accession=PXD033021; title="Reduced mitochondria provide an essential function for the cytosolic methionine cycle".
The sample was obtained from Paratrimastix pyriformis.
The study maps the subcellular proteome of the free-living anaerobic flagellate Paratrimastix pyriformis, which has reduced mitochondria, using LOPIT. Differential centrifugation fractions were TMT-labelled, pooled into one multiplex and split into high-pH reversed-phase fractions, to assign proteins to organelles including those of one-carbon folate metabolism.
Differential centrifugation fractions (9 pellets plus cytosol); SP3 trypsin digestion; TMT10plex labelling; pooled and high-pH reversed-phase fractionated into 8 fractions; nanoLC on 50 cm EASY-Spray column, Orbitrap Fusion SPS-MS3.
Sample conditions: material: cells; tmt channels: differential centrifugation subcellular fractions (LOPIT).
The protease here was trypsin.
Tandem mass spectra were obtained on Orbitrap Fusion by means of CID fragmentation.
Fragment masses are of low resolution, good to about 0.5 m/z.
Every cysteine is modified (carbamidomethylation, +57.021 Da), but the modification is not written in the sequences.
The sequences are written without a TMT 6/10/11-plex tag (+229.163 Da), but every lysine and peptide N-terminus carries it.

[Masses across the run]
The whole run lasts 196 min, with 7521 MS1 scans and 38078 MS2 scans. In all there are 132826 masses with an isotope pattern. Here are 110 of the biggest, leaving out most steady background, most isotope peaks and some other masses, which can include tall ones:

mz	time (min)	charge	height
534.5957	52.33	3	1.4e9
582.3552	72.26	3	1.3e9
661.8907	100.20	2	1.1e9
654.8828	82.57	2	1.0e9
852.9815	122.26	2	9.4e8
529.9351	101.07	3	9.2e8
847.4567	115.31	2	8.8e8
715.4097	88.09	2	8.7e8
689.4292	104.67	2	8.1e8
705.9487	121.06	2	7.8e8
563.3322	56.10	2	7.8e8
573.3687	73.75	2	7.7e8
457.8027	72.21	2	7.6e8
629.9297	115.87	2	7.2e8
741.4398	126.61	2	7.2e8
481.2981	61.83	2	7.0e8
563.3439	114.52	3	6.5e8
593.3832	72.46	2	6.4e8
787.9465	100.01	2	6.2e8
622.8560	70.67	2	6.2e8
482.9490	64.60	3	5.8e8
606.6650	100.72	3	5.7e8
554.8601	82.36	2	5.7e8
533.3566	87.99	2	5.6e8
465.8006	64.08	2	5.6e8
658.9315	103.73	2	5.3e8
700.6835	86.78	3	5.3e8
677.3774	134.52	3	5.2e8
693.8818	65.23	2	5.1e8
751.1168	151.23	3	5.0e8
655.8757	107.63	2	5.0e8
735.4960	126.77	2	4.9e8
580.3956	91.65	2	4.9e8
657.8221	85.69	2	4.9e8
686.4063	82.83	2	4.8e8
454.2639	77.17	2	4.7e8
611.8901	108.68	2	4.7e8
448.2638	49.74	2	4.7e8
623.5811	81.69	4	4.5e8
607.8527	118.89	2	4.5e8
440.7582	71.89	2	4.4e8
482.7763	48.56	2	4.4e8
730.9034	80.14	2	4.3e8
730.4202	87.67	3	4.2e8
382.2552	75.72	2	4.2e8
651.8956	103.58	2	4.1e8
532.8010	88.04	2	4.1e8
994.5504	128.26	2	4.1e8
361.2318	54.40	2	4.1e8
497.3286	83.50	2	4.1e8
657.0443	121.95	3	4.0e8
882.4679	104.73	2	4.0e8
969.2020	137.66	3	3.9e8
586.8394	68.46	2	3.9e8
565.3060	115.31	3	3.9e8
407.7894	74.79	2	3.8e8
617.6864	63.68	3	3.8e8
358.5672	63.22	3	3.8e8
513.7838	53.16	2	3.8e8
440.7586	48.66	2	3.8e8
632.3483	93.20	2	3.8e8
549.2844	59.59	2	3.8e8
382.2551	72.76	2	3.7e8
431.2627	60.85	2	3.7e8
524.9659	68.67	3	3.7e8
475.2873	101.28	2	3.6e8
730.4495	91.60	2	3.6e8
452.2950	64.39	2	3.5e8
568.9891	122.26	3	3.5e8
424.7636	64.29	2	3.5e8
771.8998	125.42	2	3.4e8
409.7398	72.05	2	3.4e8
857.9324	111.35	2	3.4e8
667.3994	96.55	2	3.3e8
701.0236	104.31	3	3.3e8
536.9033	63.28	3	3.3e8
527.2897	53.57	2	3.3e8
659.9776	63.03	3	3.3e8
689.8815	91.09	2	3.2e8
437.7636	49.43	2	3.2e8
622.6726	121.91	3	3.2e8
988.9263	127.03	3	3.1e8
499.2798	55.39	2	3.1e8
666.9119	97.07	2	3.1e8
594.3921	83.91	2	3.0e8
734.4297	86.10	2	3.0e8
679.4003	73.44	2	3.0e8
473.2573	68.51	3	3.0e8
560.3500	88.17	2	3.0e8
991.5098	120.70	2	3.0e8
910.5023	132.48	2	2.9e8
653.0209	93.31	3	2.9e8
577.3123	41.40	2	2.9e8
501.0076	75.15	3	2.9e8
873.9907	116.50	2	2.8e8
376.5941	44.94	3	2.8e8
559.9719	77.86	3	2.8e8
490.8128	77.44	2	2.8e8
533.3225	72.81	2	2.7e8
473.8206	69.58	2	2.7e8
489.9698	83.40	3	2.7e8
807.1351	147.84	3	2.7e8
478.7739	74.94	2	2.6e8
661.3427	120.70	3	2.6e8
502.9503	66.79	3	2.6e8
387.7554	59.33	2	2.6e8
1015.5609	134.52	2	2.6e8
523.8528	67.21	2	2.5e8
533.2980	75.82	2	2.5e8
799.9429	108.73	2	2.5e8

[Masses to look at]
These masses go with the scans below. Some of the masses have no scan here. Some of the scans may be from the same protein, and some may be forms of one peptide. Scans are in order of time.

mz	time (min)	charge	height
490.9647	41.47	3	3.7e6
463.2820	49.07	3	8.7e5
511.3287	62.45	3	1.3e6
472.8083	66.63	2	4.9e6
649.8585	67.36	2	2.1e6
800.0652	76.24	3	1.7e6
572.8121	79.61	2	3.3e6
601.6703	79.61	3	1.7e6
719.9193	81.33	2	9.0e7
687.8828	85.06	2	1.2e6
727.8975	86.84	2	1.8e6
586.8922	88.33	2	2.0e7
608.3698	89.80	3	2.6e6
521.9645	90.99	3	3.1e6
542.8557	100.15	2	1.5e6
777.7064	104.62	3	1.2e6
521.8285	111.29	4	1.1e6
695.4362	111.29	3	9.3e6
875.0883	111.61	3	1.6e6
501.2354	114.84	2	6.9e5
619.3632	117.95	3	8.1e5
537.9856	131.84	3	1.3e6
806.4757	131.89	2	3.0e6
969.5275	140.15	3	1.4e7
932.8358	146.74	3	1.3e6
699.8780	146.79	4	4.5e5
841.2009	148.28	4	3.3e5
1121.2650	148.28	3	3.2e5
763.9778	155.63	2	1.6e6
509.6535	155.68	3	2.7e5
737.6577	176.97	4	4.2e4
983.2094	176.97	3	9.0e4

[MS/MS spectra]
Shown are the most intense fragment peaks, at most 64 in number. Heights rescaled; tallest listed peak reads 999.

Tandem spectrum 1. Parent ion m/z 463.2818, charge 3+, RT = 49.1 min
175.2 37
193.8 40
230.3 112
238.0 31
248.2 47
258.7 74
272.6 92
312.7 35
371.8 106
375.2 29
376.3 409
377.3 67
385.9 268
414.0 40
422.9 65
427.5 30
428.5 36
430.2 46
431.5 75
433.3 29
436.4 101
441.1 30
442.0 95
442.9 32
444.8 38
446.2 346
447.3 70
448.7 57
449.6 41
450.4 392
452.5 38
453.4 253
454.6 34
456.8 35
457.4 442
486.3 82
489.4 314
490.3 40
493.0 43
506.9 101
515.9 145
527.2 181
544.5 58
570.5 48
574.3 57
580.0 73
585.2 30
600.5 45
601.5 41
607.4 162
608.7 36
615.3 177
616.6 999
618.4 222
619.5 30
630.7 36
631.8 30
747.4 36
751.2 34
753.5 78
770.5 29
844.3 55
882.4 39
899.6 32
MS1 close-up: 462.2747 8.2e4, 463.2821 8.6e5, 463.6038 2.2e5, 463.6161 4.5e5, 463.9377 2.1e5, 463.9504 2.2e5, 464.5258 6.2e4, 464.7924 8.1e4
Candidate: RASPEELK [0.99]
Protein: Probable imidazolonepropionase (PAPYR_72, A0ABQ8UUS8)
Interpreted peaks: y1 (376.3), b6^2 (450.4), y2 (489.4), b5^2 (385.9), y3 (618.4), b7^2 (506.9), b3^2 (272.6), y1+i (377.3), y5^2 (422.9), y2+i (490.3), y4 (747.4), b6 (899.6), y3+i (619.5), b5 (770.5)

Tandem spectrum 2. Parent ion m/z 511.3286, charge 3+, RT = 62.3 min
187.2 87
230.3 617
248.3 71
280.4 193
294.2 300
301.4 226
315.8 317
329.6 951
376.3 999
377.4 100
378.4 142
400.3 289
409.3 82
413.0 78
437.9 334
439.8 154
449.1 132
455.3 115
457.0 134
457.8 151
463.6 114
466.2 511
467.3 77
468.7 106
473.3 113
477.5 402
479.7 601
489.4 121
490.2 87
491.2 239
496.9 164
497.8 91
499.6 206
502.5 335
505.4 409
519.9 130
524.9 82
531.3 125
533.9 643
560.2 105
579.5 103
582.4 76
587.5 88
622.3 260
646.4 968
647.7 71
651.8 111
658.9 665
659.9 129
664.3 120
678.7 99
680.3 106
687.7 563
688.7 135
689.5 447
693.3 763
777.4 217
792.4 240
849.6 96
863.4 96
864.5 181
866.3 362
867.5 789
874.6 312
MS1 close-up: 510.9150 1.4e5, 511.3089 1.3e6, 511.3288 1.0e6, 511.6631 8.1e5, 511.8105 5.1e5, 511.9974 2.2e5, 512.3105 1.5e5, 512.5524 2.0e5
Candidate: KAPPTLPPPR [0.99]
Protein: alpha-1,2-Mannosidase (PAPYR_5168, A0ABQ8UN36)
Interpreted peaks: b6^2 (533.9), y4 (466.2), precursor-H2O^3 (505.4), b5^2 (477.5), y8^2 (437.9), y8 (874.6), b1^2 (294.2), y7 (777.4), b3^2 (378.4), y9^2 (473.3), y5 (579.5), b1 (587.5), y4+i (467.3), b7^2 (582.4)

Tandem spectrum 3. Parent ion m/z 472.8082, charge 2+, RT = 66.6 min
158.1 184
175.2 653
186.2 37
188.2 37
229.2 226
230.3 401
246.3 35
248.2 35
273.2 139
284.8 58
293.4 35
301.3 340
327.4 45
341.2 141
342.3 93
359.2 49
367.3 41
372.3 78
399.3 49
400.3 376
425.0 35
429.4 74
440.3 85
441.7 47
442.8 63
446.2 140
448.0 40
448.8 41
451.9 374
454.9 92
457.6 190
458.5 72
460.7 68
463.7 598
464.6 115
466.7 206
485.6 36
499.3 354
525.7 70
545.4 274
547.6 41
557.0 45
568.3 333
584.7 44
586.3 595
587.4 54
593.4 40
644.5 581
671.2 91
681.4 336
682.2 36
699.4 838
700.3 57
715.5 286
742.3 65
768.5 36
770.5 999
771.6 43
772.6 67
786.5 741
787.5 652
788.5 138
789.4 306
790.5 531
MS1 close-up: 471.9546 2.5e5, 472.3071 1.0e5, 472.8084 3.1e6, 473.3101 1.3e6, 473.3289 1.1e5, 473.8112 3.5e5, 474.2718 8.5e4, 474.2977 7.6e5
Candidate: AVVSLAR [0.99]
Protein: alpha-1,3-mannosyl-glycoprotein 2-beta-N-acetylglucosaminyltransferase (PAPYR_8739, A0ABQ8UE42)
Interpreted peaks: b6 (770.5), b5 (699.4), y1 (175.2), precursor-H2O^2 (463.7), b4 (586.3), y6 (644.5), b2 (400.3), b3 (499.3), b1 (301.3), b5-H2O (681.4), b4-H2O (568.3), y5 (545.4), y1-NH3 (158.1), y3-H2O (341.2), y4 (446.2), a1 or y5^2 (273.2), a2 (372.3), b5+i (700.3), b4+i (587.4), y3 (359.2), b6+i (771.6), b5-H2O+i (682.2), y2 (246.3)

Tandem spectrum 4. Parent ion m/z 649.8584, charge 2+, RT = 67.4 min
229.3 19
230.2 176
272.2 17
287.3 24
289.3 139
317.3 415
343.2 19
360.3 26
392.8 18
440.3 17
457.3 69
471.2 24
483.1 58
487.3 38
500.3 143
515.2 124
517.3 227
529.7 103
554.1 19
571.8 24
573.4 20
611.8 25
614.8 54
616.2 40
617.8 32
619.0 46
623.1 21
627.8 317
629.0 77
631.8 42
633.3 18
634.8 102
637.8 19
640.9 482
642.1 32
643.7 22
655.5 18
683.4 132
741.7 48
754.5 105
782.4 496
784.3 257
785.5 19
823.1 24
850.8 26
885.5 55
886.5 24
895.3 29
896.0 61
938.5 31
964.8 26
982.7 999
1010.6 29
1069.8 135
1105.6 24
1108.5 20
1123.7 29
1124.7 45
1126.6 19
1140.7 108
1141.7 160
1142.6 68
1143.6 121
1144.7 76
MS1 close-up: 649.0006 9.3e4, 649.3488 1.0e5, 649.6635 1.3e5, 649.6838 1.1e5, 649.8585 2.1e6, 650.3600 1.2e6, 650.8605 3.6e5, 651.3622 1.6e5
Candidate: SPTPAVPMGGR [0.99]
Protein: VPS13-like middle region domain-containing protein (PAPYR_8520, A0ABQ8UDX8)
Interpreted peaks: y10 (982.7), b6 (782.4), precursor-H2O^2 (640.9), b1 (317.3), y8 (784.3), y5 (517.3), y5-NH3 (500.3), y3 or a1 (289.3), b5 (683.4), b3 (515.2), a6 (754.5), y9 (885.5), b10 (1124.7), y6 (616.2), a3 (487.3), b8 (1010.6), y9+i (886.5)

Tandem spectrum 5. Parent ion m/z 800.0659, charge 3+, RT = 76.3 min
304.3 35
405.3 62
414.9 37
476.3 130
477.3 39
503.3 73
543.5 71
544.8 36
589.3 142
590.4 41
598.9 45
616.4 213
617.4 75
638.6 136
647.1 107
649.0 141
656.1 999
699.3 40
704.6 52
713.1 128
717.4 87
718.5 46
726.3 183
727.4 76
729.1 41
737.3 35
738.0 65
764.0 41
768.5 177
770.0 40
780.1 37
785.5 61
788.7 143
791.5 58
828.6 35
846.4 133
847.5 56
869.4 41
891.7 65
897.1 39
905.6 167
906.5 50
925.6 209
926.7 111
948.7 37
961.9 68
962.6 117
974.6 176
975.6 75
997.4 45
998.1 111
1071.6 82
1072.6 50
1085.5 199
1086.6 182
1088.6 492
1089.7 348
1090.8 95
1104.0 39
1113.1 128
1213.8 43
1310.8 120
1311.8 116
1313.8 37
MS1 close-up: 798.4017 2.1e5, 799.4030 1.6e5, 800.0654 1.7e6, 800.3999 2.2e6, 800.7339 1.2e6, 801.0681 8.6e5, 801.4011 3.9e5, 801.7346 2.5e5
Candidate: CLITEQNPQCGAAHLATER [0.99]
Protein: alpha-1,3-mannosyl-glycoprotein 2-beta-N-acetylglucosaminyltransferase (PAPYR_8739, A0ABQ8UE42)
Interpreted peaks: y12^2 (656.1), b7 (1088.6), b7+i (1089.7), b3 (616.4), y9 (925.6), y10 (1085.5), y6 (726.3), b6 (974.6), b14^2 (905.6), y5 (589.3), b5 (846.4), y4 (476.3), y13^2 (713.1), y12 (1310.8), y12+i (1311.8), y9+i (926.7), b4 (717.4), b7-NH3 (1071.6), y6+i (727.4), b6+i (975.6), b3+i (617.4), b2 (503.3), y10^2 (543.5), y3 (405.3), b5+i (847.5), b7-NH3+i (1072.6), b4+i (718.5), y5+i (590.4), y4+i (477.3), b9 (1313.8), b10^2 (737.3), y2 (304.3)

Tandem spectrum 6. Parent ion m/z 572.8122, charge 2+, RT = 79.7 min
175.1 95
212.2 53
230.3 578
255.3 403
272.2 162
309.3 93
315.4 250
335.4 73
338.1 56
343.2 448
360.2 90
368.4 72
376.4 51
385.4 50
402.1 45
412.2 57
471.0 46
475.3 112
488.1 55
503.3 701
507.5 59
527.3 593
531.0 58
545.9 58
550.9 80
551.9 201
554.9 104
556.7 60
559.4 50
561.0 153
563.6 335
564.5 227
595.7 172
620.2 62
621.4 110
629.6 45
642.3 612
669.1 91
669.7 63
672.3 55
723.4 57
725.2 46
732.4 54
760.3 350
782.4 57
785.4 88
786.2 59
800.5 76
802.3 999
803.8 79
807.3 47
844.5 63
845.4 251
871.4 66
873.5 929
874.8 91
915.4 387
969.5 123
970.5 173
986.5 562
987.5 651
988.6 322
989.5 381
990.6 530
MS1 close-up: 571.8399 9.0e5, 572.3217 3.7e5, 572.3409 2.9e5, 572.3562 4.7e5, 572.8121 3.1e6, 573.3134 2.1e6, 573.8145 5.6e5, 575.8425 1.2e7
Candidate: LCPCLPR [0.95]
Protein: alpha-1,3-mannosyl-glycoprotein 2-beta-N-acetylglucosaminyltransferase (PAPYR_8739, A0ABQ8UE42)
Interpreted peaks: y6 (802.3), b5 (873.5), b2 (503.3), y5 (642.3), b1 (343.2), b4 (760.3), precursor-H2O^2 (563.6), a5 (845.4), a1 (315.4), b6 (970.5), y2 (272.2), a2 (475.3), y1 (175.1), y6-NH3 (785.4), a4 (732.4), y3 (385.4)

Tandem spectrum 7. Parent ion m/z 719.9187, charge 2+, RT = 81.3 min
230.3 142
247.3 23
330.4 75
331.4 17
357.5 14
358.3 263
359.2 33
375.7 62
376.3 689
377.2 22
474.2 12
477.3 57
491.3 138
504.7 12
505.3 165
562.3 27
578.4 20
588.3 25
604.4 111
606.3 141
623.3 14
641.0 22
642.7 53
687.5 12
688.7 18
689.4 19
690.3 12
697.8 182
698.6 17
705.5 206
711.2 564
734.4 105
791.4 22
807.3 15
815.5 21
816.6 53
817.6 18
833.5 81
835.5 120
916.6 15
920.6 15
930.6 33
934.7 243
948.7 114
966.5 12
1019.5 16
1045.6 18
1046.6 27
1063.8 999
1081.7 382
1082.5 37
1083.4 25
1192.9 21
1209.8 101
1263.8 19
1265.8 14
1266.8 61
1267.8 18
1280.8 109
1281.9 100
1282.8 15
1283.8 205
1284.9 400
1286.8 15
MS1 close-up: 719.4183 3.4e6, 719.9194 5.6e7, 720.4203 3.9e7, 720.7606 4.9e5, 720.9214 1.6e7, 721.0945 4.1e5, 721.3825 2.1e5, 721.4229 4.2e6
Candidate: FNQLTTEK [0.45]; FNLQTTEK [0.40]
Protein: Uncharacterized protein (PAPYR_1226, A0ABQ8USF2), if the peptide is right
Interpreted peaks (top candidate): y1 (376.3), precursor-H2O^2 (711.2), y1-H2O (358.3), b6 (934.7), y2 (505.3), y3 (606.3), b2 (491.3), y6 (948.7), b5 (833.5), b5-NH3 (816.6), y6-H2O (930.6), b7-NH3 (1046.6), y3-H2O (588.3), b1 (377.2), b5-H2O (815.5), b5-NH3+i (817.6), b6-H2O (916.6), b2-NH3 (474.2)

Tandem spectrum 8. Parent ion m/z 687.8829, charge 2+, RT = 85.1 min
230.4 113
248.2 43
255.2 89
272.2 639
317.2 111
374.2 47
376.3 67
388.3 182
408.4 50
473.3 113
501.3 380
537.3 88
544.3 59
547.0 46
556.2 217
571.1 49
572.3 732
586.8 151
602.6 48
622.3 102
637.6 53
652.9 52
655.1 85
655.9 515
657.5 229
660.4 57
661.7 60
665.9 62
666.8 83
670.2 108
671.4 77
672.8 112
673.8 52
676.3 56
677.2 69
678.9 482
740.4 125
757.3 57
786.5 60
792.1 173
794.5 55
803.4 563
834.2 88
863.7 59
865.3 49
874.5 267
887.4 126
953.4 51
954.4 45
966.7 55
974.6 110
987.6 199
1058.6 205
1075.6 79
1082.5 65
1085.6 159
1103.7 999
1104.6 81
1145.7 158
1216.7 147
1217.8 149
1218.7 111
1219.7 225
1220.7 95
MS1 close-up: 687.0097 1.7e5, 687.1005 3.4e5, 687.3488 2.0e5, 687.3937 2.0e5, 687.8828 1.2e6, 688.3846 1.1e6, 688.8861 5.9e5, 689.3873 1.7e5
Candidate: SALAPAFSEPR [0.99]
Protein: Xanthine dehydrogenase (PAPYR_7482, A0ABQ8UD14)
Interpreted peaks: b9 (1103.7), b4 (572.3), y2 (272.2), y7 (803.4), precursor-H2O^2 (678.9), b3 (501.3), y8 (874.5), y10 (1058.6), y9 (987.6), b2 (388.3), b9-H2O (1085.6), b7 (887.4), b6 (740.4), a3 (473.3), b1 (317.2), b8 (974.6), y2-NH3 (255.2), b9+i (1104.6), a9 (1075.6), y7-NH3 (786.5), a4 (544.3)

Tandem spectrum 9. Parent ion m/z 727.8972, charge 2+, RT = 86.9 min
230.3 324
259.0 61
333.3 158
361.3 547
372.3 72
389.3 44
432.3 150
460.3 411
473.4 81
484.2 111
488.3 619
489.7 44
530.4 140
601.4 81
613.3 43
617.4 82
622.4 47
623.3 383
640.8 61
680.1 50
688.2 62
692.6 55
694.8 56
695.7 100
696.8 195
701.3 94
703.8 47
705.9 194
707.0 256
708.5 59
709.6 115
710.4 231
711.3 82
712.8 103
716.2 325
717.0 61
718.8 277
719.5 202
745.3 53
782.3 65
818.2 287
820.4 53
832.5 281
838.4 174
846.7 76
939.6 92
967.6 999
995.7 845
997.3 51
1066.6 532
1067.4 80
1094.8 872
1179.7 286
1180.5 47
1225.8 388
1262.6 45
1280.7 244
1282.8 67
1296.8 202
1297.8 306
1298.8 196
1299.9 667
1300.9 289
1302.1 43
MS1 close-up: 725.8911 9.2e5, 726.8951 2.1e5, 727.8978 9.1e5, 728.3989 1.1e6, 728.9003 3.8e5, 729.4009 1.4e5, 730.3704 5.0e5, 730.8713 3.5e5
Candidate: MVYSQEVLTR [0.99]
Protein: Xanthine dehydrogenase (PAPYR_7482, A0ABQ8UD14)
Interpreted peaks: b6 (967.6), y9 (1094.8), y8 (995.7), y4 (488.3), b1 (361.3), b7 (1066.6), b2 (460.3), b3 (623.3), b8 (1179.7), y7 (832.5), precursor-H2O^2 (718.8), b9 (1280.7), b4 (710.4), b5 (838.4), a1 (333.3), a2 (432.3), a6 (939.6), b4+i (711.3), y5 (617.4), b7+i (1067.4), y3-NH3 (372.3), b5-H2O (820.4), b8+i (1180.5), b9-H2O (1262.6), y3 (389.3)

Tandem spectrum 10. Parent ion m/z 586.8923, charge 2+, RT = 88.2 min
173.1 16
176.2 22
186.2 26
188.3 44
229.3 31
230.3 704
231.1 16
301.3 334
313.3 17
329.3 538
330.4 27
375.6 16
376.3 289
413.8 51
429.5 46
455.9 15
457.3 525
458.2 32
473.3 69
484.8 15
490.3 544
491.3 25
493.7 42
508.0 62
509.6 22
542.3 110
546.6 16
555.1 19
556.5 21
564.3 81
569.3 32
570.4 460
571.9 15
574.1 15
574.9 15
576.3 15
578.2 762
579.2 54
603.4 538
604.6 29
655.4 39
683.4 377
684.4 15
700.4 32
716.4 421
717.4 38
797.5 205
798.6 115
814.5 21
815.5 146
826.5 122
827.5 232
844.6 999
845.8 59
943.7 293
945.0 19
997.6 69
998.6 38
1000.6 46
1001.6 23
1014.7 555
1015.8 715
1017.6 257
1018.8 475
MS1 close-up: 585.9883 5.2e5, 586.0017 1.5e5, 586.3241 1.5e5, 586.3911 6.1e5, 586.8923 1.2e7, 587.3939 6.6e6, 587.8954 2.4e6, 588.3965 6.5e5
Candidate: VQLGVAK [0.60]
Protein: Xanthine dehydrogenase (PAPYR_7482, A0ABQ8UD14), if the peptide is right
Interpreted peaks: y6 (844.6), precursor-H2O^2 (578.2), b1 (329.3), y4 (603.4), b2 (457.3), b3 (570.4), y5 (716.4), a1 (301.3), y1 (376.3), y6-NH3 (827.5), b6 (797.5), y6-H2O (826.5), b6+i (798.6), a3 (542.3), y5+i (717.4), b2+i (458.2), y4+i (604.6)

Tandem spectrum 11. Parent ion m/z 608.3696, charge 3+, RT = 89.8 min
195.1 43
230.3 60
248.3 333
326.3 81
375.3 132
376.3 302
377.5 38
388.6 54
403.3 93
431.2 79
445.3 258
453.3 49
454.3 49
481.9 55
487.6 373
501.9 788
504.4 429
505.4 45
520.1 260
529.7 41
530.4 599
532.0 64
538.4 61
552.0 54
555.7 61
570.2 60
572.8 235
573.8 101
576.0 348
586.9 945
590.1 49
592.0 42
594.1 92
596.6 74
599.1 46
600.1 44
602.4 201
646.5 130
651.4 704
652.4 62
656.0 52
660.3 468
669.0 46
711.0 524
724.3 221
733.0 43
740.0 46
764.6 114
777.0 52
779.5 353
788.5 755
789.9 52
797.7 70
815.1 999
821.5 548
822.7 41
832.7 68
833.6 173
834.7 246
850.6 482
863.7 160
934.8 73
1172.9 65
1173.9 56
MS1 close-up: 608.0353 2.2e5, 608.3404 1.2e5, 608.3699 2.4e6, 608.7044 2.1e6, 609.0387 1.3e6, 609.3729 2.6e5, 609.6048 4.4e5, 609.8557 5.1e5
Candidate: CKGPTGIFAGK [0.45]
Protein: Protein kinase domain-containing protein (PAPYR_7244, A0ABQ8UHY9), if the peptide is right
Interpreted peaks: b7^2 (586.9), b5^2 (501.9), y4 (651.4), b6^2 (530.4), y6 (821.5), b8^2 (660.3), y3 (504.4), y1 (376.3), b10^2 (724.3), precursor-H2O^3 (602.4), y5 (764.6), y4^2 (326.3), y4+i (652.4), y3+i (505.4), y6+i (822.7), y1+i (377.5)

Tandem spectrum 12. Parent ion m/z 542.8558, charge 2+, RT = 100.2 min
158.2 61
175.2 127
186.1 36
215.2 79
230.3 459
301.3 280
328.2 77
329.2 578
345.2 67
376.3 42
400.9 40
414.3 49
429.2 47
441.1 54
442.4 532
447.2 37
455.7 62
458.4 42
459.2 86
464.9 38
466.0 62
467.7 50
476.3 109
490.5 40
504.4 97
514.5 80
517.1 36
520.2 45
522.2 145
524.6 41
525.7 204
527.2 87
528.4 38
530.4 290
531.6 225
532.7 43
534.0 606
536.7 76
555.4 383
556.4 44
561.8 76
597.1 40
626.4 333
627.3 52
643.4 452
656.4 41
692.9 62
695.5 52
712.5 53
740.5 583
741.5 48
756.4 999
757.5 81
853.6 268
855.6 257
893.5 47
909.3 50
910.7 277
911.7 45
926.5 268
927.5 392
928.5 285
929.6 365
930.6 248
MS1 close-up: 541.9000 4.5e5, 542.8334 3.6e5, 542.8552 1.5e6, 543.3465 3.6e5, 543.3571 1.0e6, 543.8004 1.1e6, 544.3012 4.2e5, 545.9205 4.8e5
Candidate: VLLANLGR [0.95]
Protein: VPS13-like middle region domain-containing protein (PAPYR_8520, A0ABQ8UDX8)
Interpreted peaks: y7 (756.4), precursor-H2O^2 (534.0), b5 (740.5), b1 (329.2), b2 (442.4), y4^2 (230.3), y6 (643.4), b3 (555.4), b4 (626.4), y5 (530.4), a1 (301.3), b7 (910.7), b6 (853.6), y1 (175.2), y4 (459.2), y7+i (757.5), y3-NH3 (328.2), y3 (345.2), y1-NH3 (158.2), a5 (712.5), b4+i (627.3), a2 (414.3), b5+i (741.5), b7-NH3 (893.5), b7+i (911.7), b3+i (556.4)

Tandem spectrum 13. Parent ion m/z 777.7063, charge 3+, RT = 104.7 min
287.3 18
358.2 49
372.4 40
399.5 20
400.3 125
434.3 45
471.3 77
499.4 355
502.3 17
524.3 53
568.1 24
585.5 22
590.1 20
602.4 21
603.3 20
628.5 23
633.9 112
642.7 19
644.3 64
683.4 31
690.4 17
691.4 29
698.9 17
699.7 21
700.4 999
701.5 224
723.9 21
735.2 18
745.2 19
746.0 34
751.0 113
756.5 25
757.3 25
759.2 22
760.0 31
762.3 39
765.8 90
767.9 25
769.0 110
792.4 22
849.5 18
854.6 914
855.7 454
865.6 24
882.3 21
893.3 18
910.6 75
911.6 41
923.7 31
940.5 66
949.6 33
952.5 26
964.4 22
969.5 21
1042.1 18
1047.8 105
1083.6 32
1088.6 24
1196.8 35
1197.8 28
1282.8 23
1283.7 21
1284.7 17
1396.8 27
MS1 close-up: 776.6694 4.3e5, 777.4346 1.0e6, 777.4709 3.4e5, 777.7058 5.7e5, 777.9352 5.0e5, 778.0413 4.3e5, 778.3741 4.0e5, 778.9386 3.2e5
Candidate: GAFTWCSGTSPCVGTVSATR [0.85]
Protein: Zymogen granule membrane glycoprotein (PAPYR_1452, A0ABQ8UT05)
Interpreted peaks: y16-H2O^2 (854.6), b10-H2O^2 (633.9), y10 (1047.8), b16-H2O^2 (940.5), y10^2 (524.3), b2 (358.2), y4 (434.3), b16^2 (949.6), b6 (952.5), y11^2 (568.1), b5 (792.4)

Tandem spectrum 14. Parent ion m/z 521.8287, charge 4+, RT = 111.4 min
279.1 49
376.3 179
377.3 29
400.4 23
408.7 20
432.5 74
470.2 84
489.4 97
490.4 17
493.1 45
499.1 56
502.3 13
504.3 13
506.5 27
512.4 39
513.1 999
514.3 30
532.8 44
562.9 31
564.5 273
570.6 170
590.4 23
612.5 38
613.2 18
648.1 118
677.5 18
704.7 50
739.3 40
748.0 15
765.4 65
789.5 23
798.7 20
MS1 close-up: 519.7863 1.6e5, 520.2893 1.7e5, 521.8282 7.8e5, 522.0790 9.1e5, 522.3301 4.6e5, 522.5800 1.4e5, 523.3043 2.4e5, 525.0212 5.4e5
Candidate: KPDPDIVALSTLK [0.99]
Protein: FHA domain-containing protein (PAPYR_1221, A0ABQ8UT94)
Interpreted peaks: y1 (376.3), b8^2 (648.1), y2 (489.4), b9^2 (704.7), b7^2 (612.5), b6^2 (562.9), y1+i (377.3), b5^2 (506.5), y3 (590.4), b3^2 (400.4), y4 (677.5), y2+i (490.4)

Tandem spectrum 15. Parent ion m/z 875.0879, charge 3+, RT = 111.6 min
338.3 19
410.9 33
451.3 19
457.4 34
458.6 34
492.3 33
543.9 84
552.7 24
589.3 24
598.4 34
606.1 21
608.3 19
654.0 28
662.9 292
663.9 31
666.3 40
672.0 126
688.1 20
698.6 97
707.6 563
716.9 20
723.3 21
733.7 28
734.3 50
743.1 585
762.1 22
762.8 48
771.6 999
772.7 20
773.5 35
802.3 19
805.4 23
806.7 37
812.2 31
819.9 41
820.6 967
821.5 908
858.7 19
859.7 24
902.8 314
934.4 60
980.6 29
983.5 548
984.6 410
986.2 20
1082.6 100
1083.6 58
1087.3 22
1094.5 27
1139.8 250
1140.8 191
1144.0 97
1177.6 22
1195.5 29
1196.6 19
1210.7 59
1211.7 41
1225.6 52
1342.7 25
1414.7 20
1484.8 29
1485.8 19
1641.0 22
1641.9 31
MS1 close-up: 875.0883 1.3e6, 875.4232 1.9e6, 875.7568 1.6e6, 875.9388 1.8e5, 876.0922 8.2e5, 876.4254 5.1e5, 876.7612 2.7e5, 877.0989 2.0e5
Candidate: VQSCTECTFAAGVYPGSQLYR [0.99]
Protein: Zymogen granule membrane glycoprotein (PAPYR_1452, A0ABQ8UT05)
Interpreted peaks: b12^2 (771.6), y7 (820.6), b11^2 (743.1), b10^2 (707.6), y8 (983.5), y8+i (984.6), b14^2 (902.8), b9-H2O^2 (662.9), y10 or y20-NH3^2 (1139.8), b9^2 (672.0), y9 (1082.6), b10-H2O^2 (698.6), b19^2 (1144.0), b6 (934.4), y11 (1210.7), y9+i (1083.6), y11+i (1211.7), y5 (666.3), b2 (457.4), y7^2 (410.9), y8^2 (492.3), b8 (1195.5), b11 (1484.8), b7 (1094.5), b9 (1342.7), b5 (805.4), b8-H2O (1177.6), y6 (723.3), y11^2 (606.1), b11+i (1485.8), y3 (451.3), b8+i (1196.6), y2 (338.3)

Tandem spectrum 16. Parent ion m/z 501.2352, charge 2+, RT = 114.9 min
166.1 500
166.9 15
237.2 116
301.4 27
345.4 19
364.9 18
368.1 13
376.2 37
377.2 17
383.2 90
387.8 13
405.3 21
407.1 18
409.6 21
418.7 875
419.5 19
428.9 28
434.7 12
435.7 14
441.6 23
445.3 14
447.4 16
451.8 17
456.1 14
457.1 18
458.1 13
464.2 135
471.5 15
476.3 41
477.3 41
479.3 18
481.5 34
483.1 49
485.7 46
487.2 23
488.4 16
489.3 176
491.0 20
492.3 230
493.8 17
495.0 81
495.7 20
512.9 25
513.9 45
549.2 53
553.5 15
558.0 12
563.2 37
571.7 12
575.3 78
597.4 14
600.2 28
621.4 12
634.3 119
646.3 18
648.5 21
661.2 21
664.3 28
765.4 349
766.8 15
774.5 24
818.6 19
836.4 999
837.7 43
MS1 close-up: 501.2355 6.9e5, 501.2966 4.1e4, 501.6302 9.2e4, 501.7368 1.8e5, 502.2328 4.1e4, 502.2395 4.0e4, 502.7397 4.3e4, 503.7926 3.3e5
Candidate: no confident match

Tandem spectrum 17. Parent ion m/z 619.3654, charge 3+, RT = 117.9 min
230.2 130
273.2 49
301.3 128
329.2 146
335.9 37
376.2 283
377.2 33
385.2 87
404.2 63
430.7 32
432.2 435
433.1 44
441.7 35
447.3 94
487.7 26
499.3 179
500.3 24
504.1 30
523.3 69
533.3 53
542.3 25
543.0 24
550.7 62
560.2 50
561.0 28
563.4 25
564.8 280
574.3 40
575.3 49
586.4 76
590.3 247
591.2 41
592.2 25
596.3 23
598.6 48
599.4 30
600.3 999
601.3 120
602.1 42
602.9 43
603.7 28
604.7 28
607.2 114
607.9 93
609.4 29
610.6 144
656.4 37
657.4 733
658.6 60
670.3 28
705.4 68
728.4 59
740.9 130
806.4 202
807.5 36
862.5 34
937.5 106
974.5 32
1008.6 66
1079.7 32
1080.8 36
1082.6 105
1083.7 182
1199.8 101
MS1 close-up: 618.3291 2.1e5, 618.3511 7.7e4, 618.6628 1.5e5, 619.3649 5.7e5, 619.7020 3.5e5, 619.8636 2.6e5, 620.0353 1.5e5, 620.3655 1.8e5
Candidate: none found

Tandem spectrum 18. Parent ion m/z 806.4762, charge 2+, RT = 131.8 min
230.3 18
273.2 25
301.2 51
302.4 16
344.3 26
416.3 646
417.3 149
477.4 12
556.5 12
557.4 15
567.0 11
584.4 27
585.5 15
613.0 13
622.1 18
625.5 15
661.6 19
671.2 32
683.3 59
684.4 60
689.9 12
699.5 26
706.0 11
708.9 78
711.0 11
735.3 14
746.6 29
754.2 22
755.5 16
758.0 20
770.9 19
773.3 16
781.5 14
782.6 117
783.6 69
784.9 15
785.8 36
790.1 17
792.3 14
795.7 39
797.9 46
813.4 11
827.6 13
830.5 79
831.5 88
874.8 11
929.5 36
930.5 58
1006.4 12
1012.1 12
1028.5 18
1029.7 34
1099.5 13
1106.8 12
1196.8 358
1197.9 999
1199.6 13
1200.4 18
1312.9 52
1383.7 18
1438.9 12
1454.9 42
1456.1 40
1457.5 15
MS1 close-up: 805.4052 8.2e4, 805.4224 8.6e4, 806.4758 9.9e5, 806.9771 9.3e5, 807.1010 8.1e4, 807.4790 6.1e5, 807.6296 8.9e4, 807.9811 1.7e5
Candidate: ADPAVVPLLGQFR [0.99]
Protein: Zymogen granule membrane glycoprotein (PAPYR_1452, A0ABQ8UT05)
Interpreted peaks: b2 (416.3), y11 (1196.8), b2+i (417.3), b6 (782.6), y7 (830.5), b6+i (783.6), b5 (683.3), b1 (301.2), y8 (929.5), b4 (584.4), a1 (273.2)

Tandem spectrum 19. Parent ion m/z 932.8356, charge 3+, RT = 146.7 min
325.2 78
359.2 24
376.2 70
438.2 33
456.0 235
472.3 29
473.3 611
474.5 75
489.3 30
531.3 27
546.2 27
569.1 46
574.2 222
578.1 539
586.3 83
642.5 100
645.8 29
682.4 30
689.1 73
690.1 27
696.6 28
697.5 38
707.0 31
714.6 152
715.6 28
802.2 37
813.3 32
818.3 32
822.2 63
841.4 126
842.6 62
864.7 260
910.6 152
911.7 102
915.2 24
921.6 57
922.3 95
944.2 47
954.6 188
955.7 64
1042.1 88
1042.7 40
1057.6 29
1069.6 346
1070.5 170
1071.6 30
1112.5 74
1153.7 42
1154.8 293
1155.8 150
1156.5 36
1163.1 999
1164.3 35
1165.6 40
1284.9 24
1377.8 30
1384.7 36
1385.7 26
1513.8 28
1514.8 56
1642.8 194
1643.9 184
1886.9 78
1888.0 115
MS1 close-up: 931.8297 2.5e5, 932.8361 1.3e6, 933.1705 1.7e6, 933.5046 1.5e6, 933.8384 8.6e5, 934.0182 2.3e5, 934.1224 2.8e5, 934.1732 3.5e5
Candidate: ESQPGILDPSMEEPFPVQIPK [0.99]
Protein: alpha-1,3-mannosyl-glycoprotein 2-beta-N-acetylglucosaminyltransferase (PAPYR_8739, A0ABQ8UE42)
Interpreted peaks: b19^2 (1163.1), y2 (473.3), y8^2 (578.1), b8 (1069.6), y8 (1154.8), y13^2 (864.7), y6^2 (456.0), b3 (574.2), b13 (1642.8), b7 (954.6), b13+i (1643.9), b8+i (1070.5), y4 (714.6), y6 (910.6), y8+i (1155.8), b6 (841.4), y6+i (911.7), y9^2 (642.5), y14^2 (922.3), b17^2 (1042.1), y3 (586.3), b15 (1886.9), y2+i (474.5), y1 (376.2), b7+i (955.7), b13^2 (822.2), b6+i (842.6), b15^2 (944.2), b19-H2O^2 (1153.7), y4-NH3 (697.5), b11 (1384.7), y10^2 (707.0), y7 (1057.6), y4+i (715.6), b12 (1513.8), y4-H2O (696.6), a3 (546.2), b11+i (1385.7)

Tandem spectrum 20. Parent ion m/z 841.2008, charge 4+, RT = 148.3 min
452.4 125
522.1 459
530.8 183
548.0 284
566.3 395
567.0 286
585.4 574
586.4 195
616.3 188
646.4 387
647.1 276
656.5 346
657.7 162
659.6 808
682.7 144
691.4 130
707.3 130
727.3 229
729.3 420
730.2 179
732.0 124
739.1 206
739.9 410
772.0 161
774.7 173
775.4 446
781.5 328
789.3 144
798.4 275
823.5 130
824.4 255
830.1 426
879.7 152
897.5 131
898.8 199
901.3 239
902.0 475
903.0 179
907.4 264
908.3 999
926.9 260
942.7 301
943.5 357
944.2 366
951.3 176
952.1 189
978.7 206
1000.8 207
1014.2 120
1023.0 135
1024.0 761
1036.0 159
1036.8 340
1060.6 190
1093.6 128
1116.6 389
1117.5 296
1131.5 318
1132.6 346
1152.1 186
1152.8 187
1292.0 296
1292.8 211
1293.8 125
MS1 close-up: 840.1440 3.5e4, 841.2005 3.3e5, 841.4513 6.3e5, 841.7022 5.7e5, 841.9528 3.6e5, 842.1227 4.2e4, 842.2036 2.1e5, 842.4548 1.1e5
Candidate: ADAEGGGSSVAWCAPGVVVAPTPVVAAAPTVLR [0.90]
Protein: VPS13-like middle region domain-containing protein (PAPYR_8520, A0ABQ8UDX8)
Interpreted peaks: y5 (585.4), y22^2 (1116.6), y20^2 or b9-H2O (943.5), y6 (656.5), b11 (1131.5), y13 (1292.0), y8 (798.4), y7 (727.3), y13+i (1292.8), b19^2 (1000.8), y10-H2O (978.7), y5+i (586.4), b10 (1060.6), b4 (616.3), y23^2 (1152.1), b18^2 (951.3), y6+i (657.7), b20^2 (1036.0), y9-H2O (879.7), y21^2 (1023.0), y9 (897.5), y11 (1093.6)

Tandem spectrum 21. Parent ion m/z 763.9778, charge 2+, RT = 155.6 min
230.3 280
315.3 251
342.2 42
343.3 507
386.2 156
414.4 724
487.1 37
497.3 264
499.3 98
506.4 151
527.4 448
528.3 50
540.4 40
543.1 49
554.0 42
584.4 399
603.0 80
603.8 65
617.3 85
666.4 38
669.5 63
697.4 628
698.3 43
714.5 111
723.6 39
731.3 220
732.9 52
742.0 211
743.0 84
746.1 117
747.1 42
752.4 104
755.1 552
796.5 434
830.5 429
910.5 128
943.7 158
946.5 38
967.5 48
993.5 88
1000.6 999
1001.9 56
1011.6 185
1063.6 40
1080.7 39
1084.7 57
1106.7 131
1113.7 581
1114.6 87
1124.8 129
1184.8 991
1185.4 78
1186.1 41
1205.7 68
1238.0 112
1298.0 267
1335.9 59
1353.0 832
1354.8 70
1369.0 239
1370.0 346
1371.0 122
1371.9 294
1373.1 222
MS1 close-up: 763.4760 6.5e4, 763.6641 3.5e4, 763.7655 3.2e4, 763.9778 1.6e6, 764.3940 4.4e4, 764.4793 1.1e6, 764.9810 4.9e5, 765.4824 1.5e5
Candidate: LALGIVNTLLDR [0.99]
Protein: VPS13-like middle region domain-containing protein (PAPYR_8520, A0ABQ8UDX8)
Interpreted peaks: y9 (1000.6), y11 (1184.8), b11 (1353.0), b2 (414.4), b5 (697.4), y10 (1113.7), precursor-H2O^2 (755.1), b1 (343.3), b3 (527.4), b6 (796.5), y7 (830.5), b4 (584.4), a1 (315.3), y6 (731.3), b8 (1011.6), y8 (943.7), y3-NH3 or a2 (386.2), b9-H2O (1106.7), b9 (1124.8), b7 (910.5), b10 (1238.0), y6-NH3 (714.5), y4-NH3 or a3 (499.3), y10+i (1114.6), y5 (617.3), a5 (669.5), b11-NH3 (1335.9), b3+i (528.3), b5+i (698.3)

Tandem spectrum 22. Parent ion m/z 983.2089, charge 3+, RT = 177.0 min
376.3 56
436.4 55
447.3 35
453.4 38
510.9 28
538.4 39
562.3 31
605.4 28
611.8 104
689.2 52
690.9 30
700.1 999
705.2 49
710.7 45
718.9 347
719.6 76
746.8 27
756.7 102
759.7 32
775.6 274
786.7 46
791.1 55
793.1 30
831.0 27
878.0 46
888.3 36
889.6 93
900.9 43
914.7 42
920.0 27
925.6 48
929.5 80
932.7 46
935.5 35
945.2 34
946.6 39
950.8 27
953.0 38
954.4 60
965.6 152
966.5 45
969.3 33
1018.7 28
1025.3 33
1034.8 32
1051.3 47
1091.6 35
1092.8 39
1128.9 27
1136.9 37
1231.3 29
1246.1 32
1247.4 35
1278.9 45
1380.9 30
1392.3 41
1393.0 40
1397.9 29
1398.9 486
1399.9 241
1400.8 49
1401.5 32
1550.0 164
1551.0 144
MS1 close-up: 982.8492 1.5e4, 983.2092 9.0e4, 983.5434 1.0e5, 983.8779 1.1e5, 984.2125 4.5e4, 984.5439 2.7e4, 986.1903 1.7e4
Candidate: QFALTVADFDVLPPIDADLTEAK [0.90]
Protein: VPS13-like middle region domain-containing protein (PAPYR_8520, A0ABQ8UDX8)
Interpreted peaks: y11^2 (700.1), y11 (1398.9), b11^2 (718.9), b12^2 (775.6), y11+i (1399.9), b12 (1550.0), b12+i (1551.0), b9^2 (611.8), y12^2 (756.7), b6 (889.6), b15^2 (929.5), y1 (376.3), y6^2 (453.4), y11-H2O (1380.9)

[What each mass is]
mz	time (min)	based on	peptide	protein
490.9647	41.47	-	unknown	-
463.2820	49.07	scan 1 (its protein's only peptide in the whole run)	RASPEELK	Probable imidazolonepropionase (A0ABQ8UUS8) (rests on one peptide)
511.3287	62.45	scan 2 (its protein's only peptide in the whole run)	KAPPTLPPPR	alpha-1,2-Mannosidase (A0ABQ8UN36) (rests on one peptide)
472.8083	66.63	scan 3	AVVSLAR	alpha-1,3-mannosyl-glycoprotein 2-beta-N-acetylglucosaminyltransferase (A0ABQ8UE42)
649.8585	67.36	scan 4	SPTPAVPMGGR	VPS13-like middle region domain-containing protein (A0ABQ8UDX8)
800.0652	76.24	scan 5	CLITEQNPQCGAAHLATER	alpha-1,3-mannosyl-glycoprotein 2-beta-N-acetylglucosaminyltransferase (A0ABQ8UE42)
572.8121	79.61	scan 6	LCPCLPR	alpha-1,3-mannosyl-glycoprotein 2-beta-N-acetylglucosaminyltransferase (A0ABQ8UE42)
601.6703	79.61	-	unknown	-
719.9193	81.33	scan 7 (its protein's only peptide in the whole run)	FNQLTTEK (only a guess)	Uncharacterized protein (A0ABQ8USF2), if the peptide is right (rests on one peptide)
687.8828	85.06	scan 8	SALAPAFSEPR	Xanthine dehydrogenase (A0ABQ8UD14)
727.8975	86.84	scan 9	MVYSQEVLTR	Xanthine dehydrogenase (A0ABQ8UD14)
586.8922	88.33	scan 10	VQLGVAK (uncertain)	Xanthine dehydrogenase (A0ABQ8UD14), if the peptide is right
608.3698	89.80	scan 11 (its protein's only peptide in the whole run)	CKGPTGIFAGK (only a guess)	Protein kinase domain-containing protein (A0ABQ8UHY9), if the peptide is right (rests on one peptide)
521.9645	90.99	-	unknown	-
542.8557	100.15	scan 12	VLLANLGR	VPS13-like middle region domain-containing protein (A0ABQ8UDX8)
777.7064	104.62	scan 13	GAFTWCSGTSPCVGTVSATR	Zymogen granule membrane glycoprotein (A0ABQ8UT05)
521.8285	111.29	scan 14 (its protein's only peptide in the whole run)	KPDPDIVALSTLK	FHA domain-containing protein (A0ABQ8UT94) (rests on one peptide)
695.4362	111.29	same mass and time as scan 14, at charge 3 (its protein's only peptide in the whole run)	KPDPDIVALSTLK	FHA domain-containing protein (A0ABQ8UT94) (rests on one peptide)
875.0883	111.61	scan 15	VQSCTECTFAAGVYPGSQLYR	Zymogen granule membrane glycoprotein (A0ABQ8UT05)
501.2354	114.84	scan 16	unknown	-
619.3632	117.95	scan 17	unknown	-
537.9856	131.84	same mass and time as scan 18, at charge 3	ADPAVVPLLGQFR	Zymogen granule membrane glycoprotein (A0ABQ8UT05)
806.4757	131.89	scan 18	ADPAVVPLLGQFR	Zymogen granule membrane glycoprotein (A0ABQ8UT05)
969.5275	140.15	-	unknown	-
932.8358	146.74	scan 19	ESQPGILDPSMEEPFPVQIPK	alpha-1,3-mannosyl-glycoprotein 2-beta-N-acetylglucosaminyltransferase (A0ABQ8UE42)
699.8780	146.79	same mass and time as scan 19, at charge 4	ESQPGILDPSMEEPFPVQIPK	alpha-1,3-mannosyl-glycoprotein 2-beta-N-acetylglucosaminyltransferase (A0ABQ8UE42)
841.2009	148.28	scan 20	ADAEGGGSSVAWCAPGVVVAPTPVVAAAPTVLR	VPS13-like middle region domain-containing protein (A0ABQ8UDX8)
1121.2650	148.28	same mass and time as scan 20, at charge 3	ADAEGGGSSVAWCAPGVVVAPTPVVAAAPTVLR	VPS13-like middle region domain-containing protein (A0ABQ8UDX8)
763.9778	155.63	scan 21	LALGIVNTLLDR	VPS13-like middle region domain-containing protein (A0ABQ8UDX8)
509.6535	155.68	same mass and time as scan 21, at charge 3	LALGIVNTLLDR	VPS13-like middle region domain-containing protein (A0ABQ8UDX8)
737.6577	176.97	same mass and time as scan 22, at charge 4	QFALTVADFDVLPPIDADLTEAK	VPS13-like middle region domain-containing protein (A0ABQ8UDX8)
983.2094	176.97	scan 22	QFALTVADFDVLPPIDADLTEAK	VPS13-like middle region domain-containing protein (A0ABQ8UDX8)

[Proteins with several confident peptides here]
- Scans 3, 5, 6 and 19: 4 peptides of alpha-1,3-mannosyl-glycoprotein 2-beta-N-acetylglucosaminyltransferase (PAPYR_8739, A0ABQ8UE42). These scans cover residues 62-82, 388-394 and 561-586 of its 588 residues.
- Scans 4, 12, 20, 21 and 22: 5 peptides of VPS13-like middle region domain-containing protein (PAPYR_8520, A0ABQ8UDX8). These scans cover residues 572-579, 646-678, 1157-1167, 1267-1278 and 1659-1681 of its 1712 residues.
- Scans 8 and 9: 2 peptides of Xanthine dehydrogenase (PAPYR_7482, A0ABQ8UD14). These scans cover residues 721-731 and 1208-1217 of its 1751 residues. Scan 10 may belong here too.
- Scans 13, 15 and 18: 3 peptides of Zymogen granule membrane glycoprotein (PAPYR_1452, A0ABQ8UT05). These scans cover residues 143-155, 928-947 and 1349-1369 of its 3103 residues.